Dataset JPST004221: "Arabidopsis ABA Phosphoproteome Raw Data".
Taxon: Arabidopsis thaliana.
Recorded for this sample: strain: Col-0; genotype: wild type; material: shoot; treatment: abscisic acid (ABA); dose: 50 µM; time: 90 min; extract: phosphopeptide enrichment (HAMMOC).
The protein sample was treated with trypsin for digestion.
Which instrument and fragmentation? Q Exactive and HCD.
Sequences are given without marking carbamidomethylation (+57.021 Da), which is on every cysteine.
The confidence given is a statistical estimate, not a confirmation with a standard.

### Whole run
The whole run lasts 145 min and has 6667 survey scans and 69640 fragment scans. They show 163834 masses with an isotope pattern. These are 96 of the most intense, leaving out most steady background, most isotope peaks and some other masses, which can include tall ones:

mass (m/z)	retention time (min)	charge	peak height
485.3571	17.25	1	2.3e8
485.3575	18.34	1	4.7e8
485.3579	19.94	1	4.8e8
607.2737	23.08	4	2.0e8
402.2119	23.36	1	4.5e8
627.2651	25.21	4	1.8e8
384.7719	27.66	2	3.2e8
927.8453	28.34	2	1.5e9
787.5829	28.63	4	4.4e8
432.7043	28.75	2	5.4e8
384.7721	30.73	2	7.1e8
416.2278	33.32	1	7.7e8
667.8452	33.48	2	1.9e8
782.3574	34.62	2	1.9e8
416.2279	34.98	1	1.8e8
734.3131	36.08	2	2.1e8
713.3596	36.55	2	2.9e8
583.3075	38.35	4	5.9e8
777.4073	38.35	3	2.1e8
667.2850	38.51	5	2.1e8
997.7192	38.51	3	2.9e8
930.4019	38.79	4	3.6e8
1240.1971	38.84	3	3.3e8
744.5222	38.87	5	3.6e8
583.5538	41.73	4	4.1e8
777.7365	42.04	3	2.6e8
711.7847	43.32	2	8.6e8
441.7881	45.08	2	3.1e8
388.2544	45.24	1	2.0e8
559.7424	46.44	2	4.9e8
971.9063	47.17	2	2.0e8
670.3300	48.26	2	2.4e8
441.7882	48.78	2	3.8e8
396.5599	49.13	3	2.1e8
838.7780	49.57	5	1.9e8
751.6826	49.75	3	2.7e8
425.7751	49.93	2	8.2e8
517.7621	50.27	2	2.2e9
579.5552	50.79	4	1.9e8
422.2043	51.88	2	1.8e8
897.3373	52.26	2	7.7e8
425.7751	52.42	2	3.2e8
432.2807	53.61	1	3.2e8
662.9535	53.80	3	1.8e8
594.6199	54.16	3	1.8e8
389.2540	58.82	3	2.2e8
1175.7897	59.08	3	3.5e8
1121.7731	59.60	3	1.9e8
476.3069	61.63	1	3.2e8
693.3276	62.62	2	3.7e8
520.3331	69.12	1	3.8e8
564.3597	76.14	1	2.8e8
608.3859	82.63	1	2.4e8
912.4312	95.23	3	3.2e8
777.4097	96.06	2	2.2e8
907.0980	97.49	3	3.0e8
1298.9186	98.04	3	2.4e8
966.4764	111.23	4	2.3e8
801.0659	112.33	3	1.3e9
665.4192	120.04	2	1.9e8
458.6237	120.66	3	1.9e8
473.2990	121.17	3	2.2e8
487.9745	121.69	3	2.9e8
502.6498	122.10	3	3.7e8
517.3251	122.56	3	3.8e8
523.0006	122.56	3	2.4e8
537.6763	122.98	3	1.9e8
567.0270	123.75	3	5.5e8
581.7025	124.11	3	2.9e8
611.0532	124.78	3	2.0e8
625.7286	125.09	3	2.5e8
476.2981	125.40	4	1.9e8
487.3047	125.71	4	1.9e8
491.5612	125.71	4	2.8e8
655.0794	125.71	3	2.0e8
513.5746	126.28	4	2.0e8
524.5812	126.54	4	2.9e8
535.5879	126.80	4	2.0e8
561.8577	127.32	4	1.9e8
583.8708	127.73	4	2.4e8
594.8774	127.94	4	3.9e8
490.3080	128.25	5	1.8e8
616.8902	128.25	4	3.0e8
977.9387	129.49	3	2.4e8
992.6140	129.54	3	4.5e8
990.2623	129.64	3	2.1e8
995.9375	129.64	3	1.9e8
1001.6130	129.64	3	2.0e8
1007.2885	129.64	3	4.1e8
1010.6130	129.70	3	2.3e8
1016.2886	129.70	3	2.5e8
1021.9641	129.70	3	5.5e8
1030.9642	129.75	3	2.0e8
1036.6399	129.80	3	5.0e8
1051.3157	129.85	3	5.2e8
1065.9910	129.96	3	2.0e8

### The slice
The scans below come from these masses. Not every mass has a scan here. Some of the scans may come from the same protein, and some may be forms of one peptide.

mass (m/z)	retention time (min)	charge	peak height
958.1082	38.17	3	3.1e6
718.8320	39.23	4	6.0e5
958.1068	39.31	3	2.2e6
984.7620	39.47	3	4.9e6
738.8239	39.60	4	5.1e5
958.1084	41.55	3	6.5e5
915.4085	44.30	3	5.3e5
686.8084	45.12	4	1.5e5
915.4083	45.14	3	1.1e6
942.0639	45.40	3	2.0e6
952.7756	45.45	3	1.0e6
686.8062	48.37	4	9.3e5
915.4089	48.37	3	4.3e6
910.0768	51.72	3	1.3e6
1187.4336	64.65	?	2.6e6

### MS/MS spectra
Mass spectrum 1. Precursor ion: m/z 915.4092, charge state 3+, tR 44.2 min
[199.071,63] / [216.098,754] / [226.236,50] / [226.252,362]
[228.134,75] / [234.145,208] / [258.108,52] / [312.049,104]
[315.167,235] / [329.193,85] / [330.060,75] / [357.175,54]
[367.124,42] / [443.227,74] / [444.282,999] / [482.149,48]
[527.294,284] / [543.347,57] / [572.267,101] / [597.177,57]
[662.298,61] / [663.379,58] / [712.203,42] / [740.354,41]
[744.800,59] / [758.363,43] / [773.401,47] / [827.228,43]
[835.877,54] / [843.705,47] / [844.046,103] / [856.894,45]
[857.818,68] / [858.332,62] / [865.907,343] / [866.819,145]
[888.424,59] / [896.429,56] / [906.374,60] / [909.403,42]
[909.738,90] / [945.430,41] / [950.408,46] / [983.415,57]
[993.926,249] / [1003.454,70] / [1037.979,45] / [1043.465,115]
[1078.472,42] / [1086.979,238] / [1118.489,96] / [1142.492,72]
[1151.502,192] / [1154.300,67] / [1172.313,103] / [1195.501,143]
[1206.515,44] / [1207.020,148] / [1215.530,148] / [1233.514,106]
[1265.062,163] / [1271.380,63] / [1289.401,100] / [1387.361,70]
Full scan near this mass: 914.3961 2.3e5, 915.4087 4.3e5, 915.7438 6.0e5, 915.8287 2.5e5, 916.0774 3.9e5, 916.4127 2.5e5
Call: SQVQESVSNDTM(ox)VKPDSSTT(ph)PTPGR
ID confidence: 40%
Alternatives: SQVQESVSNDTM(ox)VKPDSS(ph)TTPTPGR (confidence 25%); SQVQESVSNDTM(ox)VKPDS(ph)STTPTPGR (confidence 20%); SQVQESVSNDTM(ox)VKPDSST(ph)TPTPGR (confidence 15%)
Too few site-determining ions to place the modification firmly.
Protein: Phototropin-2 (PHOT2, P93025)
Peak assignments under the best match: 199.07 (b2-NH3); 216.10 (b2); 228.13 (int. QV); 258.11 (int. QE); 315.17 (b3); 329.19 (y3); 357.18 (int. VQE); 443.23 (b4); 527.29 (y5); 572.27 (b5); 662.30 (y12 2+); 740.35 (b7-H2O); 758.36 (b7); 835.88 (y15 2+); 843.71 (y23 3+); 844.05 (y23 3+ M+1); 909.40 (precursor-H2O 3+); 909.74 (precursor-NH3 3+); 950.41 (y17 2+); 983.42 (y9); 993.93 (y18 2+); 1043.47 (y19 2+); 1078.47 (y20-NH3 2+); 1086.98 (y20 2+); 1142.49 (y21-H2O 2+); 1151.50 (y21 2+); 1195.50 (y11); 1206.52 (y22-H2O 2+); 1207.02 (y22-NH3 2+); 1215.53 (y22 2+); 1265.06 (y23 2+)

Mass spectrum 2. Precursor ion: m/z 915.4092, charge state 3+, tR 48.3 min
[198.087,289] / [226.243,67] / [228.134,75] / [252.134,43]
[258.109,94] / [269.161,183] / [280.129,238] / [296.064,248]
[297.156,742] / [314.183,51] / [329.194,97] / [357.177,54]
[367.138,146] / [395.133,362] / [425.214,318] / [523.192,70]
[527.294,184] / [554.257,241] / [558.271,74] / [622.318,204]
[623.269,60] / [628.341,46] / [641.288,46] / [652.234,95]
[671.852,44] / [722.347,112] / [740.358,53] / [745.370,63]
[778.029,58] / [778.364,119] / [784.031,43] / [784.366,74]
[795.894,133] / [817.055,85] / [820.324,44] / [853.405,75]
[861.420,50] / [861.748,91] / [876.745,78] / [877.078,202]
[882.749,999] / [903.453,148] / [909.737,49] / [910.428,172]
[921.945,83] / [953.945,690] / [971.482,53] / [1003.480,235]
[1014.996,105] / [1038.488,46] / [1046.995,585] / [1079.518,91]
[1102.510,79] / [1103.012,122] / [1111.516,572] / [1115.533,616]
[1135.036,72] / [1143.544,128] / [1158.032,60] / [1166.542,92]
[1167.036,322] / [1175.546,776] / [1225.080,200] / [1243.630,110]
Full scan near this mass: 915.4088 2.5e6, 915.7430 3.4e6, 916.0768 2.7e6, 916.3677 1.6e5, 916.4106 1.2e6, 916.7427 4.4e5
Call: S(ph)QVQESVSNDTM(ox)VKPDSSTTPTPGR
ID confidence: 99%
Alternatives: none
Protein: Phototropin-2 (PHOT2, P93025)
Peak assignments: 198.09 (b2-H3PO4); 228.13 (int. QV); 258.11 (int. QE); 296.06 (b2); 297.16 (b3-H3PO4); 329.19 (y3); 357.18 (int. VQE); 367.14 (a3); 395.13 (b3); 425.21 (b4-H3PO4); 523.19 (b4); 527.29 (y5); 554.26 (b5-H3PO4); 558.27 (y11 2+); 622.32 (y12 2+); 628.34 (y6); 641.29 (b6-H3PO4); 652.23 (b5); 671.85 (y13 2+); 740.36 (b7-H3PO4); 745.37 (y14 2+); 784.03 (y22 3+); 784.37 (y22 3+ M+1); 795.89 (y15 2+); 817.06 (y23 3+); 820.32 (b7-H2O); 853.41 (y16 2+); 882.75 (precursor-H3PO4 3+); 903.45 (y9); 909.74 (precursor-NH3 3+); 910.43 (y17 2+); 921.95 (y18-CH4SO 2+); 953.95 (y18 2+); 971.48 (y19-CH4SO 2+); 1003.48 (y19 2+); 1015.00 (y20-CH4SO 2+); 1038.49 (y20-NH3 2+); 1047.00 (y20 2+); 1079.52 (y21-CH4SO 2+); 1102.51 (y21-H2O 2+); 1103.01 (y21-NH3 2+); 1111.52 (y21 2+); 1115.53 (y11); 1143.54 (y22-CH4SO 2+); 1166.54 (y22-H2O 2+); 1167.04 (y22-NH3 2+); 1175.55 (y22 2+); 1225.08 (y23 2+); 1243.63 (y12)

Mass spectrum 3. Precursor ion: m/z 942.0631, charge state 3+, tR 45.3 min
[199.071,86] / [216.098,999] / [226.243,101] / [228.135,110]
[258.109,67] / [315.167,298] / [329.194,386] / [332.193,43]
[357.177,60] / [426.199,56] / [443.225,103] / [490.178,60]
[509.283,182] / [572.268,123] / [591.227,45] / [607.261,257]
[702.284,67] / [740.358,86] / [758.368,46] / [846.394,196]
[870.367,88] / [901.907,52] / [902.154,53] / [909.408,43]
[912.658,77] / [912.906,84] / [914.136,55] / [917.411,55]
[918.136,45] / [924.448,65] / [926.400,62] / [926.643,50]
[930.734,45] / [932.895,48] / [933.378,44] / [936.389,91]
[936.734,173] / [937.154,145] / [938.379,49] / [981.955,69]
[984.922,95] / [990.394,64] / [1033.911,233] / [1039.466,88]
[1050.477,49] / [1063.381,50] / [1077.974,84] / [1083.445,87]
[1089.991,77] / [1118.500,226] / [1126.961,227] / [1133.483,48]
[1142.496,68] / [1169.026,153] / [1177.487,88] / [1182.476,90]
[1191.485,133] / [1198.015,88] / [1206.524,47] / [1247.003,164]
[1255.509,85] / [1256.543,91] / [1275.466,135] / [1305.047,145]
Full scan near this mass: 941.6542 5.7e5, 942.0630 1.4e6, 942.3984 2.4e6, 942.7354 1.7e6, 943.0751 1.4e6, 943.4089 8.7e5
Call: SQVQESVSNDTM(ox)VKPDSS(ph)TTPT(ph)PGR
ID confidence: 30%
Alternatives: SQVQESVSNDTM(ox)VKPDS(ph)STTPT(ph)PGR (confidence 30%); SQVQESVSNDTM(ox)VKPDSSTT(ph)PT(ph)PGR (confidence 25%); SQVQESVSNDTM(ox)VKPDSST(ph)TPT(ph)PGR (confidence 10%)
Too few site-determining ions to place the modification firmly.
Protein: Phototropin-2 (PHOT2, P93025)
Peak assignments under the best match: 199.07 (b2-NH3); 216.10 (b2); 228.14 (int. QV); 258.11 (int. QE); 315.17 (b3); 329.19 (y3); 357.18 (int. VQE); 426.20 (b4-NH3); 443.23 (b4); 509.28 (y5-H3PO4); 572.27 (b5); 607.26 (y5); 702.28 (y12 2+); 740.36 (b7-H2O); 758.37 (b7); 870.37 (y23 3+); 909.41 (precursor-H3PO4 3+); 933.38 (y16 2+); 936.39 (precursor-NH3 3+); 984.92 (y18-H3PO4 2+); 990.39 (y17 2+); 1033.91 (y18 2+); 1063.38 (y9); 1077.97 (y20-H3PO4 2+); 1083.45 (y19 2+); 1126.96 (y20 2+); 1142.50 (y21-H3PO4 2+); 1177.49 (y11-H3PO4); 1182.48 (y21-H2O 2+); 1191.49 (y21 2+); 1206.52 (y22-H3PO4 2+); 1247.00 (y22-NH3 2+); 1255.51 (y22 2+); 1275.47 (y11); 1305.05 (y23 2+)

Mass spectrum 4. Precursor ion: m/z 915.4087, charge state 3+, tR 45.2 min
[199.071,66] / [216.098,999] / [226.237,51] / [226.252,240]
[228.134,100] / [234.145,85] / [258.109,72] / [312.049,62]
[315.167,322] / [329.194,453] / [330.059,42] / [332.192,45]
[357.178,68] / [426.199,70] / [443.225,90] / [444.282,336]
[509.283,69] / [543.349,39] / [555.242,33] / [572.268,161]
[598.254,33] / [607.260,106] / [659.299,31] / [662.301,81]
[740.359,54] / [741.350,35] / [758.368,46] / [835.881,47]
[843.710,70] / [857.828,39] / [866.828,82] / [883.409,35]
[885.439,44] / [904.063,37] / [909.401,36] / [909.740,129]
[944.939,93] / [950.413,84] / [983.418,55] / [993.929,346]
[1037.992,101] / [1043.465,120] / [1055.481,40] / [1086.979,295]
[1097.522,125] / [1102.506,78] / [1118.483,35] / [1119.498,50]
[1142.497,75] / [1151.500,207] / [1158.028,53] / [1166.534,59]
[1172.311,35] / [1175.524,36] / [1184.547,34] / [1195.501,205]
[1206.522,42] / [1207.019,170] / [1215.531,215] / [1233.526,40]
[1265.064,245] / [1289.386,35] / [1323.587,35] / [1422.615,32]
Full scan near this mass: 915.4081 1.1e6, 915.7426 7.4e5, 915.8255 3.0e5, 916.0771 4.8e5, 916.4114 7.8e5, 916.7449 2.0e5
Call: SQVQESVSNDTM(ox)VKPDSSTTPT(ph)PGR
ID confidence: 95%
Alternatives: none
Protein: Phototropin-2 (PHOT2, P93025)
Peak assignments: 199.07 (b2-NH3); 216.10 (b2); 228.13 (int. QV); 258.11 (int. QE); 315.17 (b3); 329.19 (y3); 357.18 (int. VQE); 426.20 (b4-NH3); 443.23 (b4); 509.28 (y5-H3PO4); 555.24 (b5-NH3); 572.27 (b5); 598.25 (y11 2+); 607.26 (y5); 659.30 (b6); 662.30 (y12 2+); 740.36 (b7-H2O); 758.37 (b7); 835.88 (y15 2+); 843.71 (y23 3+); 885.44 (y9-H3PO4); 909.40 (precursor-H2O 3+); 909.74 (precursor-NH3 3+); 944.94 (y18-H3PO4 2+); 950.41 (y17 2+); 983.42 (y9); 993.93 (y18 2+); 1037.99 (y20-H3PO4 2+); 1043.47 (y19 2+); 1086.98 (y20 2+); 1097.52 (y11-H3PO4); 1102.51 (y21-H3PO4 2+); 1119.50 (y21-CH4SO 2+); 1142.50 (y21-H2O 2+); 1151.50 (y21 2+); 1166.53 (y22-H3PO4 2+); 1175.52 (b11); 1195.50 (y11); 1206.52 (y22-H2O 2+); 1207.02 (y22-NH3 2+); 1215.53 (y22 2+); 1265.06 (y23 2+); 1323.59 (y12)

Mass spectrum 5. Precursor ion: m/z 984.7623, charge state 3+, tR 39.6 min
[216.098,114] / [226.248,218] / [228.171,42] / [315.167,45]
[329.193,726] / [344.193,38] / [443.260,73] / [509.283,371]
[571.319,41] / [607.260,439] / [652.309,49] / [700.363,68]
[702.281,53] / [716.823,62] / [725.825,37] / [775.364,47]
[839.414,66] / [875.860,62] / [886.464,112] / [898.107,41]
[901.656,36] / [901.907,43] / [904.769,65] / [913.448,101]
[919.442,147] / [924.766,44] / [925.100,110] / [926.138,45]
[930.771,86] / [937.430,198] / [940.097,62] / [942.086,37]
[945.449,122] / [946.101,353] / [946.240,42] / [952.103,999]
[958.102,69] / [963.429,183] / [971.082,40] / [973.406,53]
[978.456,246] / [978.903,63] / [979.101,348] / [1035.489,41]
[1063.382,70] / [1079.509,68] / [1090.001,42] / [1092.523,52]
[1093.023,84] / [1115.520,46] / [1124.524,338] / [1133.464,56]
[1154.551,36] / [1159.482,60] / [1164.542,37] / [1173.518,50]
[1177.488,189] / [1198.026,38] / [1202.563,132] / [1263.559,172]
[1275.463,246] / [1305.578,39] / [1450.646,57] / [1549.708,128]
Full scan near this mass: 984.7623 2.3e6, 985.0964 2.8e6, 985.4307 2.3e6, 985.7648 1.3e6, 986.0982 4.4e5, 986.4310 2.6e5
Relative to scan 4, this peptide measures about 208.06 Da heavier. Recurring here: scan 4's y3 and y5. Moved by the same mass, divided by the ion's charge: scan 4's y11 2+ to 702.28 (y12 2+ here).
Call: KSQVQESVSNDTM(ox)VKPDSSTT(ph)PT(ph)PGR
ID confidence: 60%
Alternatives: KSQVQESVSNDTM(ox)VKPDSS(ph)TTPT(ph)PGR (confidence 20%); KSQVQESVSNDTM(ox)VKPDS(ph)STTPT(ph)PGR (confidence 15%)
Too few site-determining ions to place the modification firmly.
Protein: Phototropin-2 (PHOT2, P93025)
Peak assignments under the best match: 216.10 (int. SQ); 228.17 (int. VK); 315.17 (int. SQV); 329.19 (y3); 344.19 (b3); 443.26 (b4); 509.28 (y5-H3PO4); 571.32 (b5); 607.26 (y5); 652.31 (b12 2+); 700.36 (b6); 702.28 (y12 2+); 716.82 (b13-H2O 2+); 725.83 (b13 2+); 775.36 (b14 2+); 839.41 (b15 2+); 875.86 (y15 2+); 886.46 (b8); 945.45 (b17 2+); 952.10 (precursor-H3PO4 3+); 963.43 (precursor-CH4SO 3+); 1063.38 (y9); 1124.52 (b21-H3PO4 2+); 1173.52 (b21 2+); 1177.49 (y11-H3PO4); 1202.56 (b11); 1263.56 (b23-H3PO4 2+); 1275.46 (y11); 1305.58 (y12-H3PO4); 1450.65 (b13); 1549.71 (b14)

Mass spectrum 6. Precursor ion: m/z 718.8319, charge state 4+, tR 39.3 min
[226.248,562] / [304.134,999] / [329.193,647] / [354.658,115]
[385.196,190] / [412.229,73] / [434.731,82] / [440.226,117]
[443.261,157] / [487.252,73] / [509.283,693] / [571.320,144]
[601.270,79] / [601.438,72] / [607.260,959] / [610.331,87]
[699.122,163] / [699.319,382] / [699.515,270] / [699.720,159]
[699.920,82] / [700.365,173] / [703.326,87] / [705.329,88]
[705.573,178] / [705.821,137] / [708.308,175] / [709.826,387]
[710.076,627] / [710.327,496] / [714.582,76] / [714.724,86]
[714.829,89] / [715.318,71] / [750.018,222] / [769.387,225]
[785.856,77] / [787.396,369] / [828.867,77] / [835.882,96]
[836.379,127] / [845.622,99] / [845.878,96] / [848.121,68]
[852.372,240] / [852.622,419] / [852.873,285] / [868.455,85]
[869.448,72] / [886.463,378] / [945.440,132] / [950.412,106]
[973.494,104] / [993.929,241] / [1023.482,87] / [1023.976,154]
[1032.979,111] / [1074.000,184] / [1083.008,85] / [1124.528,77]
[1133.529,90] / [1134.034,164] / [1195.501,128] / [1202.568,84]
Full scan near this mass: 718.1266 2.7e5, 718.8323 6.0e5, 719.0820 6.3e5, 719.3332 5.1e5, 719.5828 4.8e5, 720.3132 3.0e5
Compared with scan 4, this peptide measures about 128.09 Da heavier. Recurring here: that scan's y3, y5, y11, y15 2+, y17 2+ and y18 2+. Moved by the same mass: that scan's b3 to 443.26 (b4 here), b4 to 571.32 (b5 here), b5 to 700.37 (b6 here), b6 to 787.40 (b7 here), b7 to 886.46 (b8 here).
Call: KSQVQESVSNDTM(ox)VKPDSSTTPT(ph)PGR
ID confidence: 99%
Alternatives: none
Protein: Phototropin-2 (PHOT2, P93025)
Peak assignments: 304.13 (y5 2+); 329.19 (y3); 354.66 (y6 2+); 385.20 (b7-H2O 2+); 412.23 (y4-H3PO4); 434.73 (b8-H2O 2+); 443.26 (b4); 487.25 (b9 2+); 509.28 (y5-H3PO4); 571.32 (b5); 607.26 (y5); 610.33 (y6-H3PO4); 700.37 (b6); 703.33 (y13-NH3 2+); 708.31 (y6); 714.58 (precursor-NH3 4+); 714.83 (precursor-NH3 4+ M+1); 769.39 (b7-H2O); 787.40 (b7); 835.88 (y15 2+); 836.38 (y15 2+ M+1); 868.46 (b8-H2O); 886.46 (b8); 950.41 (y17 2+); 973.49 (b9); 993.93 (y18 2+); 1023.48 (b19-H2O 2+); 1023.98 (b19-NH3 2+); 1074.00 (b20-H2O 2+); 1083.01 (b20 2+); 1124.53 (b21-H2O 2+); 1133.53 (b21 2+); 1134.03 (b21 2+ M+1); 1195.50 (y11); 1202.57 (b11)

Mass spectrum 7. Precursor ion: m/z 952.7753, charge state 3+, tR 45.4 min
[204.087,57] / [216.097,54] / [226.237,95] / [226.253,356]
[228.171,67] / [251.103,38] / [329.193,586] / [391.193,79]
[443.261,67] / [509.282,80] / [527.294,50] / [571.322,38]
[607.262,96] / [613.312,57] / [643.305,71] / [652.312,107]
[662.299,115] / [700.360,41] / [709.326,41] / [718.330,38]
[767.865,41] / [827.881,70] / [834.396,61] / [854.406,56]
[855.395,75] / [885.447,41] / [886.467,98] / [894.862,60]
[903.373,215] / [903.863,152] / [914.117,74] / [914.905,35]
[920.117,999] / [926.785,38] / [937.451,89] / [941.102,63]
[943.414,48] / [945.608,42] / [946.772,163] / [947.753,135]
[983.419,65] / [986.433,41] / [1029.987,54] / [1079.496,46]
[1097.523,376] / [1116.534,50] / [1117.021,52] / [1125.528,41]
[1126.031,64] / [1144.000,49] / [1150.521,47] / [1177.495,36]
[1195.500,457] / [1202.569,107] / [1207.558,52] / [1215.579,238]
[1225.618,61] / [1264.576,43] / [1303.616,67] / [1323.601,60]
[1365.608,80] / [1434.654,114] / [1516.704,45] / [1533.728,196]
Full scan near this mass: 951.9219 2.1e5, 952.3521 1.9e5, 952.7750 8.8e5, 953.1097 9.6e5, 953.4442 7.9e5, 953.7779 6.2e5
Call: KSQVQESVSNDTMVKPDSSTTPT(ph)PGR
ID confidence: 45%
Alternatives: KSQVQESVSNDTMVKPDSSTT(ph)PTPGR (confidence 15%); KSQVQESVSNDTMVKPDS(ph)STTPTPGR (confidence 15%); KSQVQESVSNDTMVKPDSS(ph)TTPTPGR (confidence 10%); other (confidence 15%)
Too few site-determining ions to place the modification firmly.
Protein: Phototropin-2 (PHOT2, P93025)
Peak assignments under the best match: 216.10 (int. SQ); 228.17 (int. VK); 329.19 (y3); 443.26 (b4); 509.28 (y5-H3PO4); 571.32 (b5); 607.26 (y5); 613.31 (y12-H3PO4 2+); 643.31 (b12-H2O 2+); 652.31 (b12 2+); 662.30 (y12 2+); 700.36 (b6); 709.33 (b13-NH3 2+); 827.88 (y15 2+); 885.45 (y9-H3PO4); 886.47 (b8); 920.12 (precursor-H3PO4 3+); 937.45 (b17 2+); 946.77 (precursor-H2O 3+); 983.42 (y9); 1029.99 (y20-H3PO4 2+); 1097.52 (y11-H3PO4); 1116.53 (b21-H2O 2+); 1117.02 (b21-NH3 2+); 1125.53 (b21 2+); 1126.03 (b21 2+ M+1); 1177.50 (y11-H2O); 1195.50 (y11); 1202.57 (b11); 1215.58 (b23-H3PO4 2+); 1225.62 (y12-H3PO4); 1264.58 (b23 2+); 1303.62 (b12); 1323.60 (y12); 1434.65 (b13); 1516.70 (b14-NH3); 1533.73 (b14)

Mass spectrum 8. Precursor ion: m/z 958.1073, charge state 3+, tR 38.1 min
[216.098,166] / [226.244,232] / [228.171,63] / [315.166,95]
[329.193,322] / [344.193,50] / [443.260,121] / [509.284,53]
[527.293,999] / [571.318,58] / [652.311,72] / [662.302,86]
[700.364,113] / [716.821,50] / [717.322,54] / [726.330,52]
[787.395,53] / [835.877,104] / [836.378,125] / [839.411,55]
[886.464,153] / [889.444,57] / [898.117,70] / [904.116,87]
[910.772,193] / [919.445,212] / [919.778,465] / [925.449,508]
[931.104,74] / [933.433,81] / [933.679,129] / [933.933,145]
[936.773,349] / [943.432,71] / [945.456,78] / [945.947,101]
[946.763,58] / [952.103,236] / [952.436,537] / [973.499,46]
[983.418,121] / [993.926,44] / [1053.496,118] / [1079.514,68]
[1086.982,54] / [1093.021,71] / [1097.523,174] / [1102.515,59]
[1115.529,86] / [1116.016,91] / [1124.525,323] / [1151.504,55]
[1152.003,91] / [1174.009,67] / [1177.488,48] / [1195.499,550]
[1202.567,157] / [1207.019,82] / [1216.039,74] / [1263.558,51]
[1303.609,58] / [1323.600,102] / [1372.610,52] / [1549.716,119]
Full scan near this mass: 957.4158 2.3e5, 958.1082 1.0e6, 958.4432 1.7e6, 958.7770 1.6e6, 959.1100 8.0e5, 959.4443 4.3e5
Call: KSQVQESVSNDTM(ox)VKPDSSTT(ph)PTPGR
ID confidence: 50%
Alternatives: KSQVQESVSNDTM(ox)VKPDS(ph)STTPTPGR (confidence 20%); KSQVQESVSNDTM(ox)VKPDSS(ph)TTPTPGR (confidence 15%); KSQVQESVSNDTM(ox)VKPDSST(ph)TPTPGR (confidence 10%)
Too few site-determining ions to place the modification firmly.
Protein: Phototropin-2 (PHOT2, P93025)
Peak assignments under the best match: 216.10 (int. SQ); 228.17 (int. VK); 315.17 (int. SQV); 329.19 (y3); 344.19 (b3); 443.26 (b4); 509.28 (y5-H2O); 527.29 (y5); 571.32 (b5); 652.31 (b12 2+); 662.30 (y12 2+); 700.36 (b6); 716.82 (b13-H2O 2+); 717.32 (b13-NH3 2+); 787.40 (b7); 835.88 (y15 2+); 836.38 (y15 2+ M+1); 839.41 (b15 2+); 886.46 (b8); 925.45 (precursor-H3PO4 3+); 936.77 (precursor-CH4SO 3+); 945.46 (b17 2+); 952.10 (precursor-H2O 3+); 952.44 (precursor-NH3 3+); 973.50 (b9); 983.42 (y9); 993.93 (y18 2+); 1086.98 (y20 2+); 1097.52 (y11-H3PO4); 1102.52 (y21-H3PO4 2+); 1124.53 (b21-H3PO4 2+); 1151.50 (y21 2+); 1152.00 (y21 2+ M+1); 1177.49 (y11-H2O); 1195.50 (y11); 1202.57 (b11); 1207.02 (y22-NH3 2+); 1263.56 (b23-H2O 2+); 1303.61 (b12); 1323.60 (y12); 1372.61 (y25 2+); 1549.72 (b14)

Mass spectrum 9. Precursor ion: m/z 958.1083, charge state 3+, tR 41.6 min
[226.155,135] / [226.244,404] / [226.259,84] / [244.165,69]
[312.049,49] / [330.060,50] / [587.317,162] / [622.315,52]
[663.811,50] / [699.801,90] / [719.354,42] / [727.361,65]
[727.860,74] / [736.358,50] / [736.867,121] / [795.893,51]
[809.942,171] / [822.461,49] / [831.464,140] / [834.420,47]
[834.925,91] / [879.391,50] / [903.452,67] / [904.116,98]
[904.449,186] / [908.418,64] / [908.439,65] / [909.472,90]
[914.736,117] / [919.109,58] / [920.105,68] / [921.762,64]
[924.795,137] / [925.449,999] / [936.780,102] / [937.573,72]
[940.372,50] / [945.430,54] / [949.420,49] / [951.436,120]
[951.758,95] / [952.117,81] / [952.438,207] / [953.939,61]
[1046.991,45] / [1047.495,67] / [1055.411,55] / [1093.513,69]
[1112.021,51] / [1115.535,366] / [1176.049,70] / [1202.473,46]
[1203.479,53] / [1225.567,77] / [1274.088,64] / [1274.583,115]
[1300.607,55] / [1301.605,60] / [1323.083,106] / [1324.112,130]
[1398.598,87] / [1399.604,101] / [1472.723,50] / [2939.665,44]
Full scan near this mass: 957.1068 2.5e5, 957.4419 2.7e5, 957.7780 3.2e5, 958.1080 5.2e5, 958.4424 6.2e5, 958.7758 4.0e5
Compared with scan 2, the neutral mass is about 128.10 Da heavier. The peaks in common include scan 2's y9, y11, y12 2+, y15 2+, y18 2+ and y20 2+.
Call: KS(ph)QVQESVSNDTM(ox)VKPDSSTTPTPGR
ID confidence: 85%
Alternatives: other (confidence 15%)
Protein: Phototropin-2 (PHOT2, P93025)
Peak assignments: 622.32 (y12 2+); 736.36 (y14-H2O 2+); 736.87 (y14-NH3 2+); 795.89 (y15 2+); 879.39 (b15 2+); 903.45 (y9); 925.45 (precursor-H3PO4 3+); 945.43 (y18-NH3 2+); 952.44 (precursor-NH3 3+); 953.94 (y18 2+); 1046.99 (y20 2+); 1047.50 (y20 2+ M+1); 1115.54 (y11); 1300.61 (b25-H3PO4 2+); 1472.72 (y14-NH3)

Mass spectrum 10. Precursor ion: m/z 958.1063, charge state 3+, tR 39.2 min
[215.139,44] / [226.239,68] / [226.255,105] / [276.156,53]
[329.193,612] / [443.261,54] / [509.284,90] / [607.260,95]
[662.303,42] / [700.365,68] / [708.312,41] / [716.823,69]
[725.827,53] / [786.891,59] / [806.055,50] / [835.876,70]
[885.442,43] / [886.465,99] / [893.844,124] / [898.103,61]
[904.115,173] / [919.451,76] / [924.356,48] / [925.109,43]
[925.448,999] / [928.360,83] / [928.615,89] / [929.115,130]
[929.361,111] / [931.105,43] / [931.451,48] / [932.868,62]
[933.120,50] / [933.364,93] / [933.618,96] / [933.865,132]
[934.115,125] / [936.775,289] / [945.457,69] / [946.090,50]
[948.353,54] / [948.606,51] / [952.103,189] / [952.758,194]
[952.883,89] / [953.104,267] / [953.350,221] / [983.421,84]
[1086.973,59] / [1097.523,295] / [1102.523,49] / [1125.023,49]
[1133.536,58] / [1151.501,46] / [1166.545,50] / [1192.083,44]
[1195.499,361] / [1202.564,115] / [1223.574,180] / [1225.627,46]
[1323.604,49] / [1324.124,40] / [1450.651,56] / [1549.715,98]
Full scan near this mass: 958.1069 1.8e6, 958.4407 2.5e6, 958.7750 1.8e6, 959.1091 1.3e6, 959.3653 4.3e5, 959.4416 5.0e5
The same neutral mass as scan 6, in a different charge state and at about the same time. Shared peaks include that scan's b8, b11, b21 2+, y3, y5, y6, y11 and y15 2+.
Call: KSQVQESVSNDTM(ox)VKPDSSTTPT(ph)PGR
ID confidence: 90%
Alternatives: none
Protein: Phototropin-2 (PHOT2, P93025)
Peak assignments: 329.19 (y3); 443.26 (b4); 509.28 (y5-H3PO4); 607.26 (y5); 662.30 (y12 2+); 700.37 (b6); 708.31 (y6); 716.82 (b13-H2O 2+); 725.83 (b13 2+); 786.89 (y15-H3PO4 2+); 835.88 (y15 2+); 885.44 (y9-H3PO4); 886.47 (b8); 925.45 (precursor-H3PO4 3+); 936.78 (precursor-CH4SO 3+); 945.46 (b17 2+); 952.10 (precursor-H2O 3+); 983.42 (y9); 1086.97 (y20 2+); 1097.52 (y11-H3PO4); 1102.52 (y21-H3PO4 2+); 1125.02 (b21-NH3 2+); 1133.54 (b21 2+); 1151.50 (y21 2+); 1166.55 (y22-H3PO4 2+); 1195.50 (y11); 1202.56 (b11); 1223.57 (b23-H3PO4 2+); 1225.63 (y12-H3PO4); 1323.60 (y12); 1450.65 (b13); 1549.72 (b14)

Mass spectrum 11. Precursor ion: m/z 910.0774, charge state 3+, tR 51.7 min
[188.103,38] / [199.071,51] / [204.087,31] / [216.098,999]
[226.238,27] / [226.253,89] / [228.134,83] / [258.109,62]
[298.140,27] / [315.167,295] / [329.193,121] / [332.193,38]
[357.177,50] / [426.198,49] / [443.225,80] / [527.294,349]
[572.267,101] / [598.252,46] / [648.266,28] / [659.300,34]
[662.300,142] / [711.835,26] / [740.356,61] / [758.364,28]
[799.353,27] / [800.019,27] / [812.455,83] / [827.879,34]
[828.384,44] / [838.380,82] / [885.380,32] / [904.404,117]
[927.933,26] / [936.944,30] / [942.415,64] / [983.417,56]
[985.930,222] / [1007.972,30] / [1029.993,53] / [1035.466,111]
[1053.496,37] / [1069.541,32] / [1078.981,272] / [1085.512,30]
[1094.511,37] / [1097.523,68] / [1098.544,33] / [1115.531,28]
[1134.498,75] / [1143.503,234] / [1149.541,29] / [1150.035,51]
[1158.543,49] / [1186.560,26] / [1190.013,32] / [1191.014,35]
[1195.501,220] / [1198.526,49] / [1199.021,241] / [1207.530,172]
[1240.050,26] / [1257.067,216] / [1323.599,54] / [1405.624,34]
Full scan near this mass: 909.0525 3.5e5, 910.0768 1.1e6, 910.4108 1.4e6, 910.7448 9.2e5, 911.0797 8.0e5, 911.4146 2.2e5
Call: SQVQESVSNDTMVKPDSSTT(ph)PTPGR
ID confidence: 40%
Alternatives: SQVQESVSNDTMVKPDSS(ph)TTPTPGR (confidence 25%); SQVQESVSNDTMVKPDS(ph)STTPTPGR (confidence 20%); SQVQESVSNDTMVKPDSST(ph)TPTPGR (confidence 10%)
Too few site-determining ions to place the modification firmly.
Protein: Phototropin-2 (PHOT2, P93025)
Peak assignments under the best match: 188.10 (a2); 199.07 (b2-NH3); 216.10 (b2); 228.13 (int. QV); 258.11 (int. QE); 298.14 (b3-NH3); 315.17 (b3); 329.19 (y3); 357.18 (int. VQE); 426.20 (b4-NH3); 443.23 (b4); 527.29 (y5); 572.27 (b5); 598.25 (y11 2+); 659.30 (b6); 662.30 (y12 2+); 711.84 (y13 2+); 740.36 (b7-H2O); 758.36 (b7); 827.88 (y15 2+); 828.38 (y15 2+ M+1); 838.38 (y23 3+); 904.40 (precursor-NH3 3+); 936.94 (y18-H3PO4 2+); 942.42 (y17 2+); 983.42 (y9); 985.93 (y18 2+); 1029.99 (y20-H3PO4 2+); 1035.47 (y19 2+); 1078.98 (y20 2+); 1094.51 (y21-H3PO4 2+); 1097.52 (y11-H3PO4); 1134.50 (y21-H2O 2+); 1143.50 (y21 2+); 1158.54 (y22-H3PO4 2+); 1195.50 (y11); 1198.53 (y22-H2O 2+); 1199.02 (y22-NH3 2+); 1207.53 (y22 2+); 1257.07 (y23 2+); 1323.60 (y12); 1405.62 (b13)

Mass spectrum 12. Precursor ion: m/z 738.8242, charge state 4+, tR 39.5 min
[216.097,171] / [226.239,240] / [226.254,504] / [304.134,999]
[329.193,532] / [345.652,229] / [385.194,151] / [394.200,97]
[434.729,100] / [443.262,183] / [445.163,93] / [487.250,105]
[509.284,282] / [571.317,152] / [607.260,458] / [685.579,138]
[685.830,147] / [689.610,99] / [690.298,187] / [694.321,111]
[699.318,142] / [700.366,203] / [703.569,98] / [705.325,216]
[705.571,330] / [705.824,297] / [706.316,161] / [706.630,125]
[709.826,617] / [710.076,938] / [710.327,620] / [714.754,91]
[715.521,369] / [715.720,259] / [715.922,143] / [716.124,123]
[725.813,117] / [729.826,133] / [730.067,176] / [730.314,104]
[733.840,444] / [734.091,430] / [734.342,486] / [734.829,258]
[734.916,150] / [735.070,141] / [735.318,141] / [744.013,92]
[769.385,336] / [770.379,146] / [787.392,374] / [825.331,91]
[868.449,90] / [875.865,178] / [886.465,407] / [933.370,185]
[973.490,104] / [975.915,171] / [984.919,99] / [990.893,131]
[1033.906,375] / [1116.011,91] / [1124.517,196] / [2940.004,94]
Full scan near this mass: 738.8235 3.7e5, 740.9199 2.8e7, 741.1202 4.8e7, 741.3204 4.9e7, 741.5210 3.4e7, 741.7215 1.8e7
Relative to scan 6, the neutral mass is about 79.97 Da heavier. Shared peaks include scan 6's b6, b7, b8, b9, b9 2+, y3, y5 and y5 2+. Moved by the same mass, divided by the ion's charge: scan 6's y15 2+ to 875.87, y18 2+ to 1033.91.
Call: KSQVQESVSNDTM(ox)VKPDSSTT(ph)PT(ph)PGR
ID confidence: 95%
Alternatives: none
Protein: Phototropin-2 (PHOT2, P93025)
Peak assignments: 216.10 (int. SQ); 304.13 (y5 2+); 329.19 (y3); 345.65 (y6-H3PO4 2+); 385.19 (b7-H2O 2+); 394.20 (b7 2+); 434.73 (b8-H2O 2+); 443.26 (b4); 445.16 (y7 2+); 487.25 (b9 2+); 509.28 (y5-H3PO4); 571.32 (b5); 607.26 (y5); 689.61 (y18 3+); 690.30 (y6-H3PO4); 700.37 (b6); 769.39 (b7-H2O); 770.38 (b7-NH3); 787.39 (b7); 825.33 (y14 2+); 868.45 (b8-H2O); 875.87 (y15 2+); 886.47 (b8); 933.37 (y16 2+); 973.49 (b9); 984.92 (y18-H3PO4 2+); 1033.91 (y18 2+); 1124.52 (b21-H3PO4 2+)

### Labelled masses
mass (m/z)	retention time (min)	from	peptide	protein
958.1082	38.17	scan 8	KSQVQESVSNDTM(ox)VKPDSSTT(ph)PTPGR (site uncertain)	PHOT2
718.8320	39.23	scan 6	KSQVQESVSNDTM(ox)VKPDSSTTPT(ph)PGR	PHOT2
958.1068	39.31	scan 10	KSQVQESVSNDTM(ox)VKPDSSTTPT(ph)PGR	PHOT2
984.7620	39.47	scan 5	KSQVQESVSNDTM(ox)VKPDSSTT(ph)PT(ph)PGR (site uncertain)	PHOT2
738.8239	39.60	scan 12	KSQVQESVSNDTM(ox)VKPDSSTT(ph)PT(ph)PGR	PHOT2
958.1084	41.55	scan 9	KS(ph)QVQESVSNDTM(ox)VKPDSSTTPTPGR	PHOT2
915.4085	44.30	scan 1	SQVQESVSNDTM(ox)VKPDSSTT(ph)PTPGR (site uncertain)	PHOT2
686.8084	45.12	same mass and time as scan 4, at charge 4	SQVQESVSNDTM(ox)VKPDSSTTPT(ph)PGR	PHOT2
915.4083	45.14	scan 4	SQVQESVSNDTM(ox)VKPDSSTTPT(ph)PGR	PHOT2
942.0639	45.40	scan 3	SQVQESVSNDTM(ox)VKPDSS(ph)TTPT(ph)PGR (site uncertain)	PHOT2
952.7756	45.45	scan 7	KSQVQESVSNDTMVKPDSSTTPT(ph)PGR (site uncertain)	PHOT2
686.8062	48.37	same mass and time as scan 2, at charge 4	S(ph)QVQESVSNDTM(ox)VKPDSSTTPTPGR	PHOT2
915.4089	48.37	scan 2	S(ph)QVQESVSNDTM(ox)VKPDSSTTPTPGR	PHOT2
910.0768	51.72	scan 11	SQVQESVSNDTMVKPDSSTT(ph)PTPGR (site uncertain)	PHOT2
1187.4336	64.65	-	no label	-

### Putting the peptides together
- Scans 1, 2, 3, 4, 5, 6, 7, 8, 9, 10, 11 and 12: 2 peptides of Phototropin-2 (PHOT2, P93025). These scans cover residues 283-308 of its 915 residues.